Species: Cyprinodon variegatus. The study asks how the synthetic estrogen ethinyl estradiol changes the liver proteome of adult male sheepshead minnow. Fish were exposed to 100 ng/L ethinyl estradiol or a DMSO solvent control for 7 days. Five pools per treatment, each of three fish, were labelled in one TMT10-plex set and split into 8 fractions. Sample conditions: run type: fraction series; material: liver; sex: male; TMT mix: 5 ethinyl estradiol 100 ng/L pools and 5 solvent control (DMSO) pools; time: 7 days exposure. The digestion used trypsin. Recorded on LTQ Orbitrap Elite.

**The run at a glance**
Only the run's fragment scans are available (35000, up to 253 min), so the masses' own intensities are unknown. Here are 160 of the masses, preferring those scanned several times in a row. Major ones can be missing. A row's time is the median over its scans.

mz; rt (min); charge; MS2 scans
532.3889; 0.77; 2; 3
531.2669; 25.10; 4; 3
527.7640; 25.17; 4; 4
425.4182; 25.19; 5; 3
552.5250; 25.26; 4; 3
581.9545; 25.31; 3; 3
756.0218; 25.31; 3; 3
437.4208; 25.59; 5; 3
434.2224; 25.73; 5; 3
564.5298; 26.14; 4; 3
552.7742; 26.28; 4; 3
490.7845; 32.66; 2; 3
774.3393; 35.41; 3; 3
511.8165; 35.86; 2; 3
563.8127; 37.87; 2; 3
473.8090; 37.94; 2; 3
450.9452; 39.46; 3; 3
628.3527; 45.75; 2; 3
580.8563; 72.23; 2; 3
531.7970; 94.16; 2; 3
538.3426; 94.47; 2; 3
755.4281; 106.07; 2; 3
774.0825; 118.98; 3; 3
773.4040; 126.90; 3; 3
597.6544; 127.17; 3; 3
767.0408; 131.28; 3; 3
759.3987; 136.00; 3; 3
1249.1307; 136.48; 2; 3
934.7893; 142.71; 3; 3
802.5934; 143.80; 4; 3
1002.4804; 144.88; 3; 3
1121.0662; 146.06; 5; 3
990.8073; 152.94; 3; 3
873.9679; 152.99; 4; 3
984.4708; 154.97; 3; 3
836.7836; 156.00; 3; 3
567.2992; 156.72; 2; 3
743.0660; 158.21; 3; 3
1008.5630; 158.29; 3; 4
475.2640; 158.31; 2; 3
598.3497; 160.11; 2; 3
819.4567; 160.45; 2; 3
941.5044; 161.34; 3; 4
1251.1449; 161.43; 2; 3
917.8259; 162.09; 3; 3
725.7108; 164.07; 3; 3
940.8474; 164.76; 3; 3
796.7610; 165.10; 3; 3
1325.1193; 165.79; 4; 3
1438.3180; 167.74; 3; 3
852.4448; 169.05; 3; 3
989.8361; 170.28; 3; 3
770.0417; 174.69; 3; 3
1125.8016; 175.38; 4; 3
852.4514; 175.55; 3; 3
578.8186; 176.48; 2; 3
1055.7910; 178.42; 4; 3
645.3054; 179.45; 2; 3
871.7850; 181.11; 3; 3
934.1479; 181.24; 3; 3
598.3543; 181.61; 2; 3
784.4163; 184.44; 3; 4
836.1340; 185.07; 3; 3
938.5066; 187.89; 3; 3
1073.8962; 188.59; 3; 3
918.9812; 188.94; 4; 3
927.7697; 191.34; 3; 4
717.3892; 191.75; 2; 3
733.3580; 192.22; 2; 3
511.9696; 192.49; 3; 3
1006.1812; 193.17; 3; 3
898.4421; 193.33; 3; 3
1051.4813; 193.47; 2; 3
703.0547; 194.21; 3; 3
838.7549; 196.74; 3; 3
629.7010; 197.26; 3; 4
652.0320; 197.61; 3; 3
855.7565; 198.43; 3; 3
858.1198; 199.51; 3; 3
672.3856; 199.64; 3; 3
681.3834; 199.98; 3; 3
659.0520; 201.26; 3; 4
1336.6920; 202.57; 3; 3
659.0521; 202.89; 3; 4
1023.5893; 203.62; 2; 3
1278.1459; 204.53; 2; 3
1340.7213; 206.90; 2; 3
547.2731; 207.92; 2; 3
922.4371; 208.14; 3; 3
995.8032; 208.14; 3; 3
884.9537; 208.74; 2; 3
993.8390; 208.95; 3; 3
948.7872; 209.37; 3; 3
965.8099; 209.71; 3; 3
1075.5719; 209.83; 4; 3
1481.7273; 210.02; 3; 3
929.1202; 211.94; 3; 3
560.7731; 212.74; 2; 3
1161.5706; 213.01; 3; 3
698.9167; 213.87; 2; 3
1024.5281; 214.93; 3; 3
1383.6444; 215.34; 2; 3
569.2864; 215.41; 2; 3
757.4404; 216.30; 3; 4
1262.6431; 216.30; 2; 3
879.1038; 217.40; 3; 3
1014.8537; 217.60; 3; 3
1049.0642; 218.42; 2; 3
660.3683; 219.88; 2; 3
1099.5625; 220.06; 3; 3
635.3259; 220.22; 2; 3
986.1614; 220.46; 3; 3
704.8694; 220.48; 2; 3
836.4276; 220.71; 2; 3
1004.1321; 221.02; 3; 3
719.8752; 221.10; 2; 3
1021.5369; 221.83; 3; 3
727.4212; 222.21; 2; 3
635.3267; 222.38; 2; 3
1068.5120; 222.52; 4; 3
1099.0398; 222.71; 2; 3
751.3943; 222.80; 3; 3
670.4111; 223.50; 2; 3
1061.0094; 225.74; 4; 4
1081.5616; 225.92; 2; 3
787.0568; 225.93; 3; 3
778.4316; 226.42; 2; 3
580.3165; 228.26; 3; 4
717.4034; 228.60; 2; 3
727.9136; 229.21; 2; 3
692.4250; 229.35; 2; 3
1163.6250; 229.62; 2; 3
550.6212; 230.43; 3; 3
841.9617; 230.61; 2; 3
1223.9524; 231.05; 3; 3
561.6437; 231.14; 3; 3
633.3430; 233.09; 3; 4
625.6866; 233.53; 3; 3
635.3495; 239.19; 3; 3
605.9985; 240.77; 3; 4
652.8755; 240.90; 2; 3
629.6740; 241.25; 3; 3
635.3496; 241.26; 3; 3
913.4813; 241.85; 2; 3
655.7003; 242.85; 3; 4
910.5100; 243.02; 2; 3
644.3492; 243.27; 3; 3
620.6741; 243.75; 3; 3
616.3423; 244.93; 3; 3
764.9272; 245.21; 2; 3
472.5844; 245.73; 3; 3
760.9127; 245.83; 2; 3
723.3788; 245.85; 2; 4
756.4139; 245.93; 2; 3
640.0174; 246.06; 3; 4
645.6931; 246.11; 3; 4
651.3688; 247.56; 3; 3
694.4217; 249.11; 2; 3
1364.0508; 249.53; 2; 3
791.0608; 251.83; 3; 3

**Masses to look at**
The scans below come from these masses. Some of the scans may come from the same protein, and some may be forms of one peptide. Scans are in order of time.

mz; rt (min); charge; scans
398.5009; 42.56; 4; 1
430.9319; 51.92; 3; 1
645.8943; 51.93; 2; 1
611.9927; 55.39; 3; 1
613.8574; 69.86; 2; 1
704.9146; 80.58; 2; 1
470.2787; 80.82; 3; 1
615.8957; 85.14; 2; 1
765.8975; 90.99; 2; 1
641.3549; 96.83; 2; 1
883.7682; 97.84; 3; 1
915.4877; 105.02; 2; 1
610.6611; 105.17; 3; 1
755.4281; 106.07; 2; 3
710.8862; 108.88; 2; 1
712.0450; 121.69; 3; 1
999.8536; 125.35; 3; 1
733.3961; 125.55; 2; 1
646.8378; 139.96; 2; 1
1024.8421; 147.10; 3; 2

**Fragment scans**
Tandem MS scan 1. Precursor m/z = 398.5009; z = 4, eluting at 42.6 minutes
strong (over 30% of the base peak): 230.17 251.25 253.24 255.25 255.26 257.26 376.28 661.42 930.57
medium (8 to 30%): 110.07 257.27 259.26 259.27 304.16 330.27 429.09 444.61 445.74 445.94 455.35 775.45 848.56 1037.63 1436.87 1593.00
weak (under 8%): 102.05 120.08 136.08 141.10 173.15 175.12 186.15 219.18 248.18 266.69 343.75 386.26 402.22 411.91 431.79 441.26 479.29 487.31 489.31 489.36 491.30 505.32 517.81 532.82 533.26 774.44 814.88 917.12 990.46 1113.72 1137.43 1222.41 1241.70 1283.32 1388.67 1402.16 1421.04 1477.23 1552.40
What it could be: no peptide assigned

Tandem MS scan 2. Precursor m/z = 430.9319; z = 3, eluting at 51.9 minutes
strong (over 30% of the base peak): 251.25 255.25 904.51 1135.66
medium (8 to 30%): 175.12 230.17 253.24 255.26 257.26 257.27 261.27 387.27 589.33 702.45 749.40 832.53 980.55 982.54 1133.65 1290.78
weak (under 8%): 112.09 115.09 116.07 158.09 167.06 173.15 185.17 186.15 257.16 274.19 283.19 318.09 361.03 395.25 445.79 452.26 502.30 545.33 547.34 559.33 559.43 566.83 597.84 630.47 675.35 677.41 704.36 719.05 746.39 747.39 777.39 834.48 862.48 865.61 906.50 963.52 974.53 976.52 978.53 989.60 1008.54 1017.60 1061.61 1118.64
What it could be:
1. (tmt)-K(tmt)DSDIVR (0.99)
Source protein: Succinyl-CoA:3-ketoacid-coenzyme A transferase (A0A3Q2CU35)
Interpreted peaks: imm. R-NH3 112.09 | y1-NH3 158.09 | y1 175.12 | tag ion 230.17 | y2-NH3 257.16 | y2 274.19 | int. DSD 318.09 | y3 387.27 | b3^2 395.25 | y4 502.30 | a1 559.43 | y5 589.33 | b2 702.45 | y6 704.36 | b4 904.51 | a5 989.60 | b5 1017.60 | precursor 1290.78

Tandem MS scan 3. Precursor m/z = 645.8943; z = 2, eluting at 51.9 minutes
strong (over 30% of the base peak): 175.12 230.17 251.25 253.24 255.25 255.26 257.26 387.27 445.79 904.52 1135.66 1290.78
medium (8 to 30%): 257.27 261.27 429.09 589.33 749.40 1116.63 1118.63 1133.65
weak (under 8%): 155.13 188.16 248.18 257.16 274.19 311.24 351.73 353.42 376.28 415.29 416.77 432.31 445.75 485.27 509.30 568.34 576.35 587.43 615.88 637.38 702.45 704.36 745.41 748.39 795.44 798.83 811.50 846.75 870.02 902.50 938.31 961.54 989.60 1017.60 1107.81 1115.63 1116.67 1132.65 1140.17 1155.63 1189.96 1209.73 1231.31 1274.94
The same neutral mass as scan 2, at another charge and at about the same time. Shared peaks include scan 2's b2, b4, b5, y1, y2, y3, y5 and y6.
What it could be:
1. (tmt)-K(tmt)DSDIVR (0.95)
Source protein: Succinyl-CoA:3-ketoacid-coenzyme A transferase (A0A3Q2CU35)
Interpreted peaks: y1 175.12 | tag ion 230.17 | y2-NH3 257.16 | y2 274.19 | y3 387.27 | y4-NH3 485.27 | b5^2 509.30 | b1 587.43 | y5 589.33 | precursor-NH3^2 637.38 | b2 702.45 | y6 704.36 | b4 904.52 | a5 989.60 | b5 1017.60 | b6 1116.67 | precursor 1290.78

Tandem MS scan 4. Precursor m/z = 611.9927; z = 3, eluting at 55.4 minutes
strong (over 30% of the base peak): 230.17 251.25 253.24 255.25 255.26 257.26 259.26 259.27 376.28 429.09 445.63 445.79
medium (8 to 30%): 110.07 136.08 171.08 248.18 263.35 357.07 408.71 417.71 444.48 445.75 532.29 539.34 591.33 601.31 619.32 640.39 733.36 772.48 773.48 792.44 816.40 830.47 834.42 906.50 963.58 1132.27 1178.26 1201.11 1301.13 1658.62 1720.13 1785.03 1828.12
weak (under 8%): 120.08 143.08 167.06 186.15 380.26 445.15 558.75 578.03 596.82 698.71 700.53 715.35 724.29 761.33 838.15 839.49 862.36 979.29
What it could be:
1. (tmt)-SQSSNTATSTTYK(tmt) (0.99)
Source protein: Transmembrane protein 214 (A0A3Q2DH80)
Interpreted peaks: imm. Y 136.08 | tag ion 230.17 | y1 376.28 | b3 532.29 | y2 539.34 | a4 591.33 | b4-H2O 601.31 | b4 619.32 | y3 640.39 | b5-H2O 715.35 | b5 733.36 | b6-H2O 816.40 | b6 834.42

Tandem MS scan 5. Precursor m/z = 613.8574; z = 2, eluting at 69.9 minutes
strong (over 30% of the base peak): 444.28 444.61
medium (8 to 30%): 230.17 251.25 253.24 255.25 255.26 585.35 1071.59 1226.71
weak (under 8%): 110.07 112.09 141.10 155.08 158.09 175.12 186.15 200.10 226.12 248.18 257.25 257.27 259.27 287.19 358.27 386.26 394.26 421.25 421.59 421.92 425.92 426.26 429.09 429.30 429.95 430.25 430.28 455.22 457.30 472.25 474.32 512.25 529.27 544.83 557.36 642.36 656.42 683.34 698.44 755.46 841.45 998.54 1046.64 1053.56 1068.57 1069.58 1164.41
What it could be:
1. (tmt)-GVAQLGPAER (0.99)
Source protein: Eukaryotic translation elongation factor 2b (A0A3Q2DAR4)
Interpreted peaks: imm. R-NH3 112.09 | y1-NH3 158.09 | y1 175.12 | tag ion 230.17 | b1 287.19 | a2 358.27 | b2 386.26 | a3 429.30 | y4-NH3 455.22 | b3 457.30 | y4 472.25 | y5-NH3 512.25 | y5 529.27 | a4 557.36 | b4 585.35 | y6 642.36 | b5 698.44 | b6 755.46 | y8 841.45 | precursor 1226.71

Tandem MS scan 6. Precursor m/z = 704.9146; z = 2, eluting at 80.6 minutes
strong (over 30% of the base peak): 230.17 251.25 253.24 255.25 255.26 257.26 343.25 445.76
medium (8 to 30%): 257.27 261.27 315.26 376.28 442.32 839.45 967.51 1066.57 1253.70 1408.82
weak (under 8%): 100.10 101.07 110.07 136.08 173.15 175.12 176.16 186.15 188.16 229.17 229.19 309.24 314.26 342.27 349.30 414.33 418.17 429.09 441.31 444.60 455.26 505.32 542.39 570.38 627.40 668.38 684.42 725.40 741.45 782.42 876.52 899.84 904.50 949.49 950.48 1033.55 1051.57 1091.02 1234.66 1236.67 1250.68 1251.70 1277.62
What it could be:
1. (tmt)-IVQGGGYEK(tmt) (0.99)
Source protein: Succinyl-CoA:3-ketoacid-coenzyme A transferase (A0A3Q2CU35)
Interpreted peaks: imm. Q 101.07 | imm. Y 136.08 | tag ion 230.17 | a1 315.26 | b1 343.25 | y1 376.28 | a2 414.33 | b2 442.32 | y2 505.32 | a3 542.39 | b3 570.38 | b4 627.40 | y3 668.38 | b5 684.42 | y4 725.40 | b6 741.45 | y5 782.42 | y6 839.45 | a7 876.52 | b7 904.50 | y7-H2O 949.49 | y7-NH3 950.48 | y7 967.51 | b8 1033.55 | y8 1066.57 | precursor 1408.82

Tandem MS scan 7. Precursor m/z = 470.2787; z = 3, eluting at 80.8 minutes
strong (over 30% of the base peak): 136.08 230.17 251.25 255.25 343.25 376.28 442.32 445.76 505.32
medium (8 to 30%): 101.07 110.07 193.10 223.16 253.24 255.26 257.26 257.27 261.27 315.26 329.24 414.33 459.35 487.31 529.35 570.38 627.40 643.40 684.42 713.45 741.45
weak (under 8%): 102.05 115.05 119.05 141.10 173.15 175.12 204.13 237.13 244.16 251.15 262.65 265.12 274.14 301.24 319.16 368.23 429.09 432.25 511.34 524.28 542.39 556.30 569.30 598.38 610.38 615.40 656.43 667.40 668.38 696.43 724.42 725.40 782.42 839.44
The same neutral mass as scan 6, at another charge and at about the same time. The peaks in common include that scan's b5, b6, y1, y2, y3, y4, y5 and y6.
What it could be:
1. (tmt)-IVQGGGYEK(tmt) (0.99)
Source protein: Succinyl-CoA:3-ketoacid-coenzyme A transferase (A0A3Q2CU35)
Interpreted peaks: imm. Q 101.07 | imm. E 102.05 | int. GG 115.05 | imm. Y 136.08 | tag ion 230.17 | y2-H2O^2 244.16 | a1 315.26 | b1 343.25 | y1 376.28 | a2 414.33 | b2 442.32 | y2-H2O 487.31 | y2 505.32 | a3 542.39 | b3 570.38 | b4-NH3 610.38 | b4 627.40 | a5 656.43 | b5-NH3 667.40 | y3 668.38 | b5 684.42 | a6 713.45 | b6-NH3 724.42 | y4 725.40 | b6 741.45 | y5 782.42 | y6 839.44

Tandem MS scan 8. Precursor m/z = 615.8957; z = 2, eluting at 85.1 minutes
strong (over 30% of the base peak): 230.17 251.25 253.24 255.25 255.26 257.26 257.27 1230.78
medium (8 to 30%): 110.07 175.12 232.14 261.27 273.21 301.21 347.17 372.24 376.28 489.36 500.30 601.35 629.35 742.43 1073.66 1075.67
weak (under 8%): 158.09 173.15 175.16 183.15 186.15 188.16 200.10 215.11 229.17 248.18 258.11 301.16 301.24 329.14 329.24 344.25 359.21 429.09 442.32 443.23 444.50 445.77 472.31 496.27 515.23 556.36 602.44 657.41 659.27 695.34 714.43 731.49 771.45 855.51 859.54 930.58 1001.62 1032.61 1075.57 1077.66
What it could be:
1. (tmt)-AAQEILK(tmt) (0.90)
Source protein: Dehydrogenase/reductase SDR family member 7B (A0A3Q2EC70)
Interpreted peaks: tag ion 230.17 | a1 273.21 | b1 301.21 | a2 344.25 | b2 372.24 | y1 376.28 | a3 472.31 | y2 489.36 | b3 500.30 | a4 601.35 | y3 602.44 | b4 629.35 | a5 714.43 | y4 731.49 | b5 742.43 | b6 855.51 | y5 859.54 | y6 930.58 | precursor 1230.78

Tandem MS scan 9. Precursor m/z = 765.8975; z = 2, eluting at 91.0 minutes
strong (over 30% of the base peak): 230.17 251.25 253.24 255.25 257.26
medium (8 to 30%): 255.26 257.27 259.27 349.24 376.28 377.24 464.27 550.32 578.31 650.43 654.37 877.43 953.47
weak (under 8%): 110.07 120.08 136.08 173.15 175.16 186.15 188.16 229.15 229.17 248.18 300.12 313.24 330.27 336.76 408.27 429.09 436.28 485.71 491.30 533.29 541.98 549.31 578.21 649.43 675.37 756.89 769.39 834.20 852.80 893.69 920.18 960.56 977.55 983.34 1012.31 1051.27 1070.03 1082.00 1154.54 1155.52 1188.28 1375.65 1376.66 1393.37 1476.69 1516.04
What it could be:
1. (tmt)-FSNPSDYDK(tmt) (0.99)
Source protein: Aconitase 2, mitochondrial (A0A3Q2FJS2)
Interpreted peaks: imm. F 120.08 | imm. Y 136.08 | tag ion 230.17 | int. PSD 300.12 | a1 349.24 | y1 376.28 | b1 377.24 | a2 436.28 | b2 464.27 | y2 491.30 | a3 550.32 | int. PSDYD 578.21 | b3 578.31 | y3 654.37 | b4 675.37 | precursor-H2O^2 756.89 | y4 769.39 | b6 877.43 | y6 953.47 | b8 1155.52

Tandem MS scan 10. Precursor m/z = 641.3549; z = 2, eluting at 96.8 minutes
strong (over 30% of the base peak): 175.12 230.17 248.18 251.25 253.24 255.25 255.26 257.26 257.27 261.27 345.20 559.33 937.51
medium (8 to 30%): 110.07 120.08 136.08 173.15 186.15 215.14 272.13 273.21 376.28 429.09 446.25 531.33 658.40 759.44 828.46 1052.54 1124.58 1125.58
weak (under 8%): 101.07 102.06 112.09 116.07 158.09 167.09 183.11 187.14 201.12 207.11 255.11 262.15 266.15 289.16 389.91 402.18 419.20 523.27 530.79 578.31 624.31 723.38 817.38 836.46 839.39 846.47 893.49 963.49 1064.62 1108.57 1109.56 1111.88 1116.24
What it could be:
1. (tmt)-N(deam)TIVTSFNR (0.99)
Source protein: Aconitase 2, mitochondrial (A0A3Q2FJS2)
Interpreted peaks: imm. R-NH3 112.09 | imm. F 120.08 | y1-NH3 158.09 | y1 175.12 | tag ion 230.17 | y2-NH3 272.13 | y2 289.16 | b1 345.20 | y3-NH3 419.20 | b2 446.25 | y4 523.27 | a3 531.33 | b3 559.33 | y5 624.31 | b4 658.40 | y6 723.38 | b5 759.44 | b6-H2O 828.46 | y7 836.46 | b6 846.47 | y8 937.51

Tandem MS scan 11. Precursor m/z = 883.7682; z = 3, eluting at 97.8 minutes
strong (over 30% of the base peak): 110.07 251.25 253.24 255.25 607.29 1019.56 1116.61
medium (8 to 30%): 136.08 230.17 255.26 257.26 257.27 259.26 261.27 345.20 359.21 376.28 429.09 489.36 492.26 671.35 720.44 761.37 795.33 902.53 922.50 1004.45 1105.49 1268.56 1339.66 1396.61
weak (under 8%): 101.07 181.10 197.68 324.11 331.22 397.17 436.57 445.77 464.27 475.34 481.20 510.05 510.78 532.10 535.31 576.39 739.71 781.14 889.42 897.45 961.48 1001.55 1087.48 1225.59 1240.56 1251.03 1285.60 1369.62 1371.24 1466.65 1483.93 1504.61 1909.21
What it could be:
1. (tmt)-DFDPGQDTYQHPPSDGSSLK(tmt) (0.99)
Source protein: Aconitase 2, mitochondrial (A0A3Q2FJS2)
Interpreted peaks: imm. Q 101.07 | imm. H 110.07 | imm. Y 136.08 | tag ion 230.17 | b1 345.20 | y1 376.28 | int. PPSD 397.17 | a2 464.27 | y2 489.36 | b2 492.26 | y3 576.39 | b3 607.29 | y5 720.44 | b5 761.37 | b6 889.42 | y7 922.50 | y8-H2O 1001.55 | b7 1004.45 | y8 1019.56 | b8-H2O 1087.48 | b8 1105.49 | y9 1116.61 | a9 1240.56 | b9 1268.56 | b10 1396.61

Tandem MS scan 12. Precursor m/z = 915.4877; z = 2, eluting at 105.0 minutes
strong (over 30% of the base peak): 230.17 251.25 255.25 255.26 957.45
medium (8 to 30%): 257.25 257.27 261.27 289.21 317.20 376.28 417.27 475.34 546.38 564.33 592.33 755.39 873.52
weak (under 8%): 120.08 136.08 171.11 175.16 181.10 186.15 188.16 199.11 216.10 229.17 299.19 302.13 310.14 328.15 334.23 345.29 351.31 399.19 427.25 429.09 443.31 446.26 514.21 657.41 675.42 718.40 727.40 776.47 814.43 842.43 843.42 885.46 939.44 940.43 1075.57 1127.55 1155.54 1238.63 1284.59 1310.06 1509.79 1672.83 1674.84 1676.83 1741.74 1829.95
What it could be:
1. (tmt)-SQFYSDPTEAVK(tmt) (0.99)
Source protein: Succinyl-CoA:3-ketoacid-coenzyme A transferase (A0A3Q2CU35)
Interpreted peaks: imm. F 120.08 | imm. Y 136.08 | tag ion 230.17 | a1 289.21 | int. TEA 302.13 | int. PTE-H2O 310.14 | b1 317.20 | int. PTE 328.15 | y1 376.28 | int. PTEA 399.19 | a2 417.27 | b2-H2O 427.25 | y2 475.34 | y3 546.38 | a3 564.33 | b3 592.33 | y4-H2O 657.41 | y4 675.42 | a4 727.40 | b4 755.39 | y5 776.47 | a5 814.43 | b5 842.43 | y6 873.52 | b6-H2O 939.44 | b6-NH3 940.43 | b6 957.45 | y8 1075.57 | b8 1155.54 | b9 1284.59

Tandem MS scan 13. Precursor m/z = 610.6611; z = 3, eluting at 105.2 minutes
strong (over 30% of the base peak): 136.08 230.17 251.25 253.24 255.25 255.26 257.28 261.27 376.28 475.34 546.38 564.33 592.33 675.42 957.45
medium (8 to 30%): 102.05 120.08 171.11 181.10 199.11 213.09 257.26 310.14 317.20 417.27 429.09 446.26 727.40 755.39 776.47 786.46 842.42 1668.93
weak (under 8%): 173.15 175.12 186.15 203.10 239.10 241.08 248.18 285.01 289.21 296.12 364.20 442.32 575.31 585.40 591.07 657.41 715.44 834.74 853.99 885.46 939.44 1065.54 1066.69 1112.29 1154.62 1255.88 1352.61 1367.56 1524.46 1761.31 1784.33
The same neutral mass as scan 12, at another charge and at about the same time. Shared peaks include that scan's b4, b5, b6, y1, y2, y3, y4 and y5.
What it could be:
1. (tmt)-SQFYSDPTEAVK(tmt) (0.99)
Source protein: Succinyl-CoA:3-ketoacid-coenzyme A transferase (A0A3Q2CU35)
Interpreted peaks: imm. E 102.05 | imm. F 120.08 | imm. Y 136.08 | int. AV 171.11 | int. PT-H2O 181.10 | int. PT 199.11 | int. DP 213.09 | tag ion 230.17 | a1 289.21 | b1 317.20 | y1 376.28 | a2 417.27 | y2 475.34 | y3 546.38 | a3 564.33 | b3-NH3 575.31 | b3 592.33 | y4-H2O 657.41 | y4 675.42 | a4 727.40 | b4 755.39 | y5 776.47 | b5 842.42 | b6-H2O 939.44 | b6 957.45

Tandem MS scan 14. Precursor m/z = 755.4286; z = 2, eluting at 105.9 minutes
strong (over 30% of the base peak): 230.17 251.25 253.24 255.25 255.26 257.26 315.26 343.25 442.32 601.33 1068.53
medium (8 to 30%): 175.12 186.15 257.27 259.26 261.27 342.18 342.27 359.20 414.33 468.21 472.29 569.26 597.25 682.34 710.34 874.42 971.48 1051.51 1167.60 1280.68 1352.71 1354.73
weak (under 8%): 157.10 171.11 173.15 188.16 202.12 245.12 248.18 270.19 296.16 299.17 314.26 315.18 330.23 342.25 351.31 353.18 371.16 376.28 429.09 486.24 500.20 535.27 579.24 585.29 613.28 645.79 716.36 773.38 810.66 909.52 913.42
What it could be:
1. (tmt)-LVPPTGDELPSR (0.99)
Source protein: Aconitase 2, mitochondrial (A0A3Q2FJS2)
Interpreted peaks: y1 175.12 | tag ion 230.17 | y2-NH3 245.12 | int. PPT 296.16 | a1 315.26 | y3-NH3 342.18 | b1 343.25 | int. PPTG 353.18 | y3 359.20 | int. PTGD 371.16 | a2 414.33 | b2 442.32 | int. PPTGD 468.21 | y4 472.29 | y9^2 486.24 | int. PTGDE 500.20 | int. PPTGDE 597.25 | y5 601.33 | int. PTGDEL 613.28 | y6 716.36 | y7 773.38 | y8 874.42 | b7 909.52 | y9 971.48 | y10-NH3 1051.51 | y10 1068.53 | y11 1167.60

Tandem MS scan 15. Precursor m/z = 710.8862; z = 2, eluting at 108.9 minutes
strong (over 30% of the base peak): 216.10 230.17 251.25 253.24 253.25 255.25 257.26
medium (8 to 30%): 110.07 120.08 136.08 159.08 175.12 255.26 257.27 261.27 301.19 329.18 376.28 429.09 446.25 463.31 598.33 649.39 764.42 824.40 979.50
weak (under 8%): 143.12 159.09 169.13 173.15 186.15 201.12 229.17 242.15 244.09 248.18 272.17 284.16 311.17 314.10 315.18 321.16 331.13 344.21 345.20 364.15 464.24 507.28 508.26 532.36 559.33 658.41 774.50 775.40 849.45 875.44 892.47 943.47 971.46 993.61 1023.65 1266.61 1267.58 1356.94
What it could be:
1. SAGLLSQDWSK(tmt) (0.99)
Source protein: Somatostatin-2 (A0A3Q2C7A0)
Interpreted peaks: b2 159.08 | imm. W 159.09 | b3 216.10 | tag ion 230.17 | int. AGL 242.15 | a4 301.19 | b4-H2O 311.17 | b4 329.18 | int. SQD 331.13 | y1 376.28 | y2 463.31 | y3 649.39 | y4 764.42 | y5-NH3 875.44 | y5 892.47 | y6 979.50

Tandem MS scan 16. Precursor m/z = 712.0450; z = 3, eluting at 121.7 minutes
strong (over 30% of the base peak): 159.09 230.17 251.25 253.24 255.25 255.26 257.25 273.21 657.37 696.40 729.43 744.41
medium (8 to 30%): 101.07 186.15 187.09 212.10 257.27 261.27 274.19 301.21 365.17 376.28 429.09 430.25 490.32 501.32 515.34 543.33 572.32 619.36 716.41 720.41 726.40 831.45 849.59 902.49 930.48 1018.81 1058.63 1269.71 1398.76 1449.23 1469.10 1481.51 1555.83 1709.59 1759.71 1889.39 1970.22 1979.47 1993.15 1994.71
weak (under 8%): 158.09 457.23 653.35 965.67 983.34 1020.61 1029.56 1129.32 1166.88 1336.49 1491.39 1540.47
What it could be:
1. (tmt)-AEINSWVEQQTENK(tmt) (0.99)
Source protein: Leukocyte elastase inhibitor (A0A3Q2CFD5)
Interpreted peaks: imm. Q 101.07 | imm. W 159.09 | tag ion 230.17 | a1 273.21 | b1 301.21 | y1 376.28 | b2 430.25 | y2 490.32 | a3 515.34 | b3 543.33 | y3 619.36 | b4 657.37 | a5 716.41 | y4 720.41 | b5-H2O 726.40 | b5 744.41 | y5-NH3 831.45 | a6 902.49 | b6 930.48 | b7 1029.56

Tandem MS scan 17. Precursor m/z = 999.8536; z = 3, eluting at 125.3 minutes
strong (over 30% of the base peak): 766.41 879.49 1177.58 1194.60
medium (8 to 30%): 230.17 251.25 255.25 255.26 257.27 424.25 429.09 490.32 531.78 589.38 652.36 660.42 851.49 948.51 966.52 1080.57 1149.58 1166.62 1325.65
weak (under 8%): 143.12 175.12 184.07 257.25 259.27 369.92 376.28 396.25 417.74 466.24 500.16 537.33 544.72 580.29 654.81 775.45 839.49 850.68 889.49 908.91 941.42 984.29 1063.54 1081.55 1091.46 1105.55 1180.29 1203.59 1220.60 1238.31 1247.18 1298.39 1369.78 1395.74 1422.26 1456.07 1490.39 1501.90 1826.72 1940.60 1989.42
What it could be:
1. (tmt)-GHLDNISNNMLIGAVNSENDAVNK(tmt) (0.99)
Source protein: Aconitase 2, mitochondrial (A0A3Q2FJS2)
Interpreted peaks: tag ion 230.17 | y1 376.28 | a2 396.25 | b2 424.25 | y2 490.32 | b8-H2O^2 531.78 | b3 537.33 | y3 589.38 | b4 652.36 | b10-NH3^2 654.81 | y4 660.42 | b5 766.41 | y5 775.45 | a6 851.49 | b6 879.49 | y6 889.49 | b7-H2O 948.51 | b7 966.52 | b8-NH3 1063.54 | b8 1080.57 | b9-NH3 1177.58 | b9 1194.60 | b10 1325.65

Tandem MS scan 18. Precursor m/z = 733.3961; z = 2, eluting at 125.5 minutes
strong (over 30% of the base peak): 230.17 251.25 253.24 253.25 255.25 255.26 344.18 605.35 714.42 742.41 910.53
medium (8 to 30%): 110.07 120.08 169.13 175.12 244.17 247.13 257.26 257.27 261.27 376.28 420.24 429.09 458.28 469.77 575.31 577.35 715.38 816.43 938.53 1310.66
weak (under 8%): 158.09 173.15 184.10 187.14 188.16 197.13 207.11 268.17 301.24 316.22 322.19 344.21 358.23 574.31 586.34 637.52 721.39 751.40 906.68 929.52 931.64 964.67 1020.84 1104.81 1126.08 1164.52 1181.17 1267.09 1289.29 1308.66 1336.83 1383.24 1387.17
What it could be:
1. (tmt)-NLEETIQSFR (0.90)
Source protein: Transmembrane protein 214 (A0A3Q2DH80)
Interpreted peaks: imm. F 120.08 | y1-NH3 158.09 | y1 175.12 | tag ion 230.17 | a1 316.22 | y2 322.19 | b1 344.21 | b3 586.34 | b4 715.38 | y6 751.40 | b5 816.43 | b6 929.52

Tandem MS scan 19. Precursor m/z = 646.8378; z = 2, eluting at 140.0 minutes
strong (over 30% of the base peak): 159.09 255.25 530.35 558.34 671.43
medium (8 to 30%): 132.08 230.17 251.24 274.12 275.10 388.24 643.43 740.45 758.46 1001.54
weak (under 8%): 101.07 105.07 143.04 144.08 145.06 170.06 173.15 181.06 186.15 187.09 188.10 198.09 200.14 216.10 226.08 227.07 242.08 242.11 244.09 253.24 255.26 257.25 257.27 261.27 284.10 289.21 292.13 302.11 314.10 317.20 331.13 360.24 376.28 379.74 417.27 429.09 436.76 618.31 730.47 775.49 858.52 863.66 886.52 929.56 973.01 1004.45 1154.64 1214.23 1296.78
What it could be:
1. (tmt)-SAGLLSQDWS (0.99)
Source protein: Somatostatin-2 (A0A3Q2C7A0)
Interpreted peaks: imm. Q 101.07 | imm. W 159.09 | int. SQ-CO 188.10 | int. SQ-H2O 198.09 | int. SQ 216.10 | tag ion 230.17 | int. QD 244.09 | y2-H2O 274.12 | a1 289.21 | y2 292.13 | int. DW 302.11 | b1 317.20 | int. SQD 331.13 | a2 360.24 | b2 388.24 | a3 417.27 | a4 530.35 | b4 558.34 | a5 643.43 | b5 671.43 | a6 730.47 | b6-H2O 740.45 | b6 758.46 | a7 858.52 | b7 886.52 | b8 1001.54

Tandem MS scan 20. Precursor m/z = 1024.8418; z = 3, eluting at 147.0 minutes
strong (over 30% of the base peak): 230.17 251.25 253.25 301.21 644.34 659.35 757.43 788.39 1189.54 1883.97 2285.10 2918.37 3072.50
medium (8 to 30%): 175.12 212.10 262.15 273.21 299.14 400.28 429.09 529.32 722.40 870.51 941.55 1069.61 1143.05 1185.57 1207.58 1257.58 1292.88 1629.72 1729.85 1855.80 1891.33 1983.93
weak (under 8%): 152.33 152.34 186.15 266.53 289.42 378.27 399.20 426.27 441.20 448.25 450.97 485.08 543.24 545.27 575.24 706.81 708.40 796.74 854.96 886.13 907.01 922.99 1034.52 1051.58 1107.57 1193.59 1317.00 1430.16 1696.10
What it could be:
1. (tmt)-AVEDLLAQMSRPEVDAQSDEPNSVSR (0.99)
Source protein: Somatostatin-2 (A0A3Q2C7A0)
Interpreted peaks: y1 175.12 | int. PN 212.10 | tag ion 230.17 | y2 262.15 | a1 273.21 | int. PNS 299.14 | b1 301.21 | b2 400.28 | int. LLAQ 426.27 | int. PEVD 441.20 | y4 448.25 | b3 529.32 | y5-NH3 545.27 | b4 644.34 | y6 659.35 | b11^2 722.40 | b5 757.43 | y7 788.39 | b6 870.51 | b7 941.55 | b8-H2O 1051.58 | b8 1069.61 | b19^2 1143.05 | y11 1189.54 | b20^2 1207.58 | y15 1629.72 | b15 1883.97 | b19 2285.10 | precursor 3072.50

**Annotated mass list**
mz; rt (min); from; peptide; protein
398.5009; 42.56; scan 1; no label; -
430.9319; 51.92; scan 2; (tmt)-K(tmt)DSDIVR; Succinyl-CoA:3-ketoacid-coenzyme A transferase (A0A3Q2CU35)
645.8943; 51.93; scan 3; (tmt)-K(tmt)DSDIVR; Succinyl-CoA:3-ketoacid-coenzyme A transferase (A0A3Q2CU35)
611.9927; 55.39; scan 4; (tmt)-SQSSNTATSTTYK(tmt); Transmembrane protein 214 (A0A3Q2DH80)
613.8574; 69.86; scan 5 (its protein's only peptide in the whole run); (tmt)-GVAQLGPAER; Eukaryotic translation elongation factor 2b (A0A3Q2DAR4) (rests on one peptide)
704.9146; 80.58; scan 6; (tmt)-IVQGGGYEK(tmt); Succinyl-CoA:3-ketoacid-coenzyme A transferase (A0A3Q2CU35)
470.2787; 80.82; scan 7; (tmt)-IVQGGGYEK(tmt); Succinyl-CoA:3-ketoacid-coenzyme A transferase (A0A3Q2CU35)
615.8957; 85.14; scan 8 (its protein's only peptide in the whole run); (tmt)-AAQEILK(tmt); Dehydrogenase/reductase SDR family member 7B (A0A3Q2EC70) (rests on one peptide)
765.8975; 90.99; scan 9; (tmt)-FSNPSDYDK(tmt); Aconitase 2, mitochondrial (A0A3Q2FJS2)
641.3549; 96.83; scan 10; (tmt)-N(deam)TIVTSFNR; Aconitase 2, mitochondrial (A0A3Q2FJS2)
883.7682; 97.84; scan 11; (tmt)-DFDPGQDTYQHPPSDGSSLK(tmt); Aconitase 2, mitochondrial (A0A3Q2FJS2)
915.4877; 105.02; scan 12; (tmt)-SQFYSDPTEAVK(tmt); Succinyl-CoA:3-ketoacid-coenzyme A transferase (A0A3Q2CU35)
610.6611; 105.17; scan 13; (tmt)-SQFYSDPTEAVK(tmt); Succinyl-CoA:3-ketoacid-coenzyme A transferase (A0A3Q2CU35)
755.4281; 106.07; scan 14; (tmt)-LVPPTGDELPSR; Aconitase 2, mitochondrial (A0A3Q2FJS2)
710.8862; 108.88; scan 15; SAGLLSQDWSK(tmt); Somatostatin-2 (A0A3Q2C7A0)
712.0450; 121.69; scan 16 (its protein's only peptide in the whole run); (tmt)-AEINSWVEQQTENK(tmt); Leukocyte elastase inhibitor (A0A3Q2CFD5) (rests on one peptide)
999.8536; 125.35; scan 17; (tmt)-GHLDNISNNMLIGAVNSENDAVNK(tmt); Aconitase 2, mitochondrial (A0A3Q2FJS2)
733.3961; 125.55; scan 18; (tmt)-NLEETIQSFR; Transmembrane protein 214 (A0A3Q2DH80)
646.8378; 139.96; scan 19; (tmt)-SAGLLSQDWS; Somatostatin-2 (A0A3Q2C7A0)
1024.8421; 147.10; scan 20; (tmt)-AVEDLLAQMSRPEVDAQSDEPNSVSR; Somatostatin-2 (A0A3Q2C7A0)

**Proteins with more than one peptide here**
- Scans 2, 3, 6, 7, 12 and 13: 3 peptides of Succinyl-CoA:3-ketoacid-coenzyme A transferase (A0A3Q2CU35). These scans cover residues 49-60, 278-286 and 305-311 of its 527 residues.
- Scans 4 and 18: 2 peptides of Transmembrane protein 214 (A0A3Q2DH80). These scans cover residues 87-99 and 425-434 of its 678 residues.
- Scans 9, 10, 11, 14 and 17: 5 peptides of Aconitase 2, mitochondrial (A0A3Q2FJS2). These scans cover residues 430-438, 488-519, 572-595 and 673-681 of its 744 residues.
- Scans 15, 19 and 20: 3 peptides of Somatostatin-2 (A0A3Q2C7A0). These scans cover residues 53-63 and 65-90 of its 124 residues.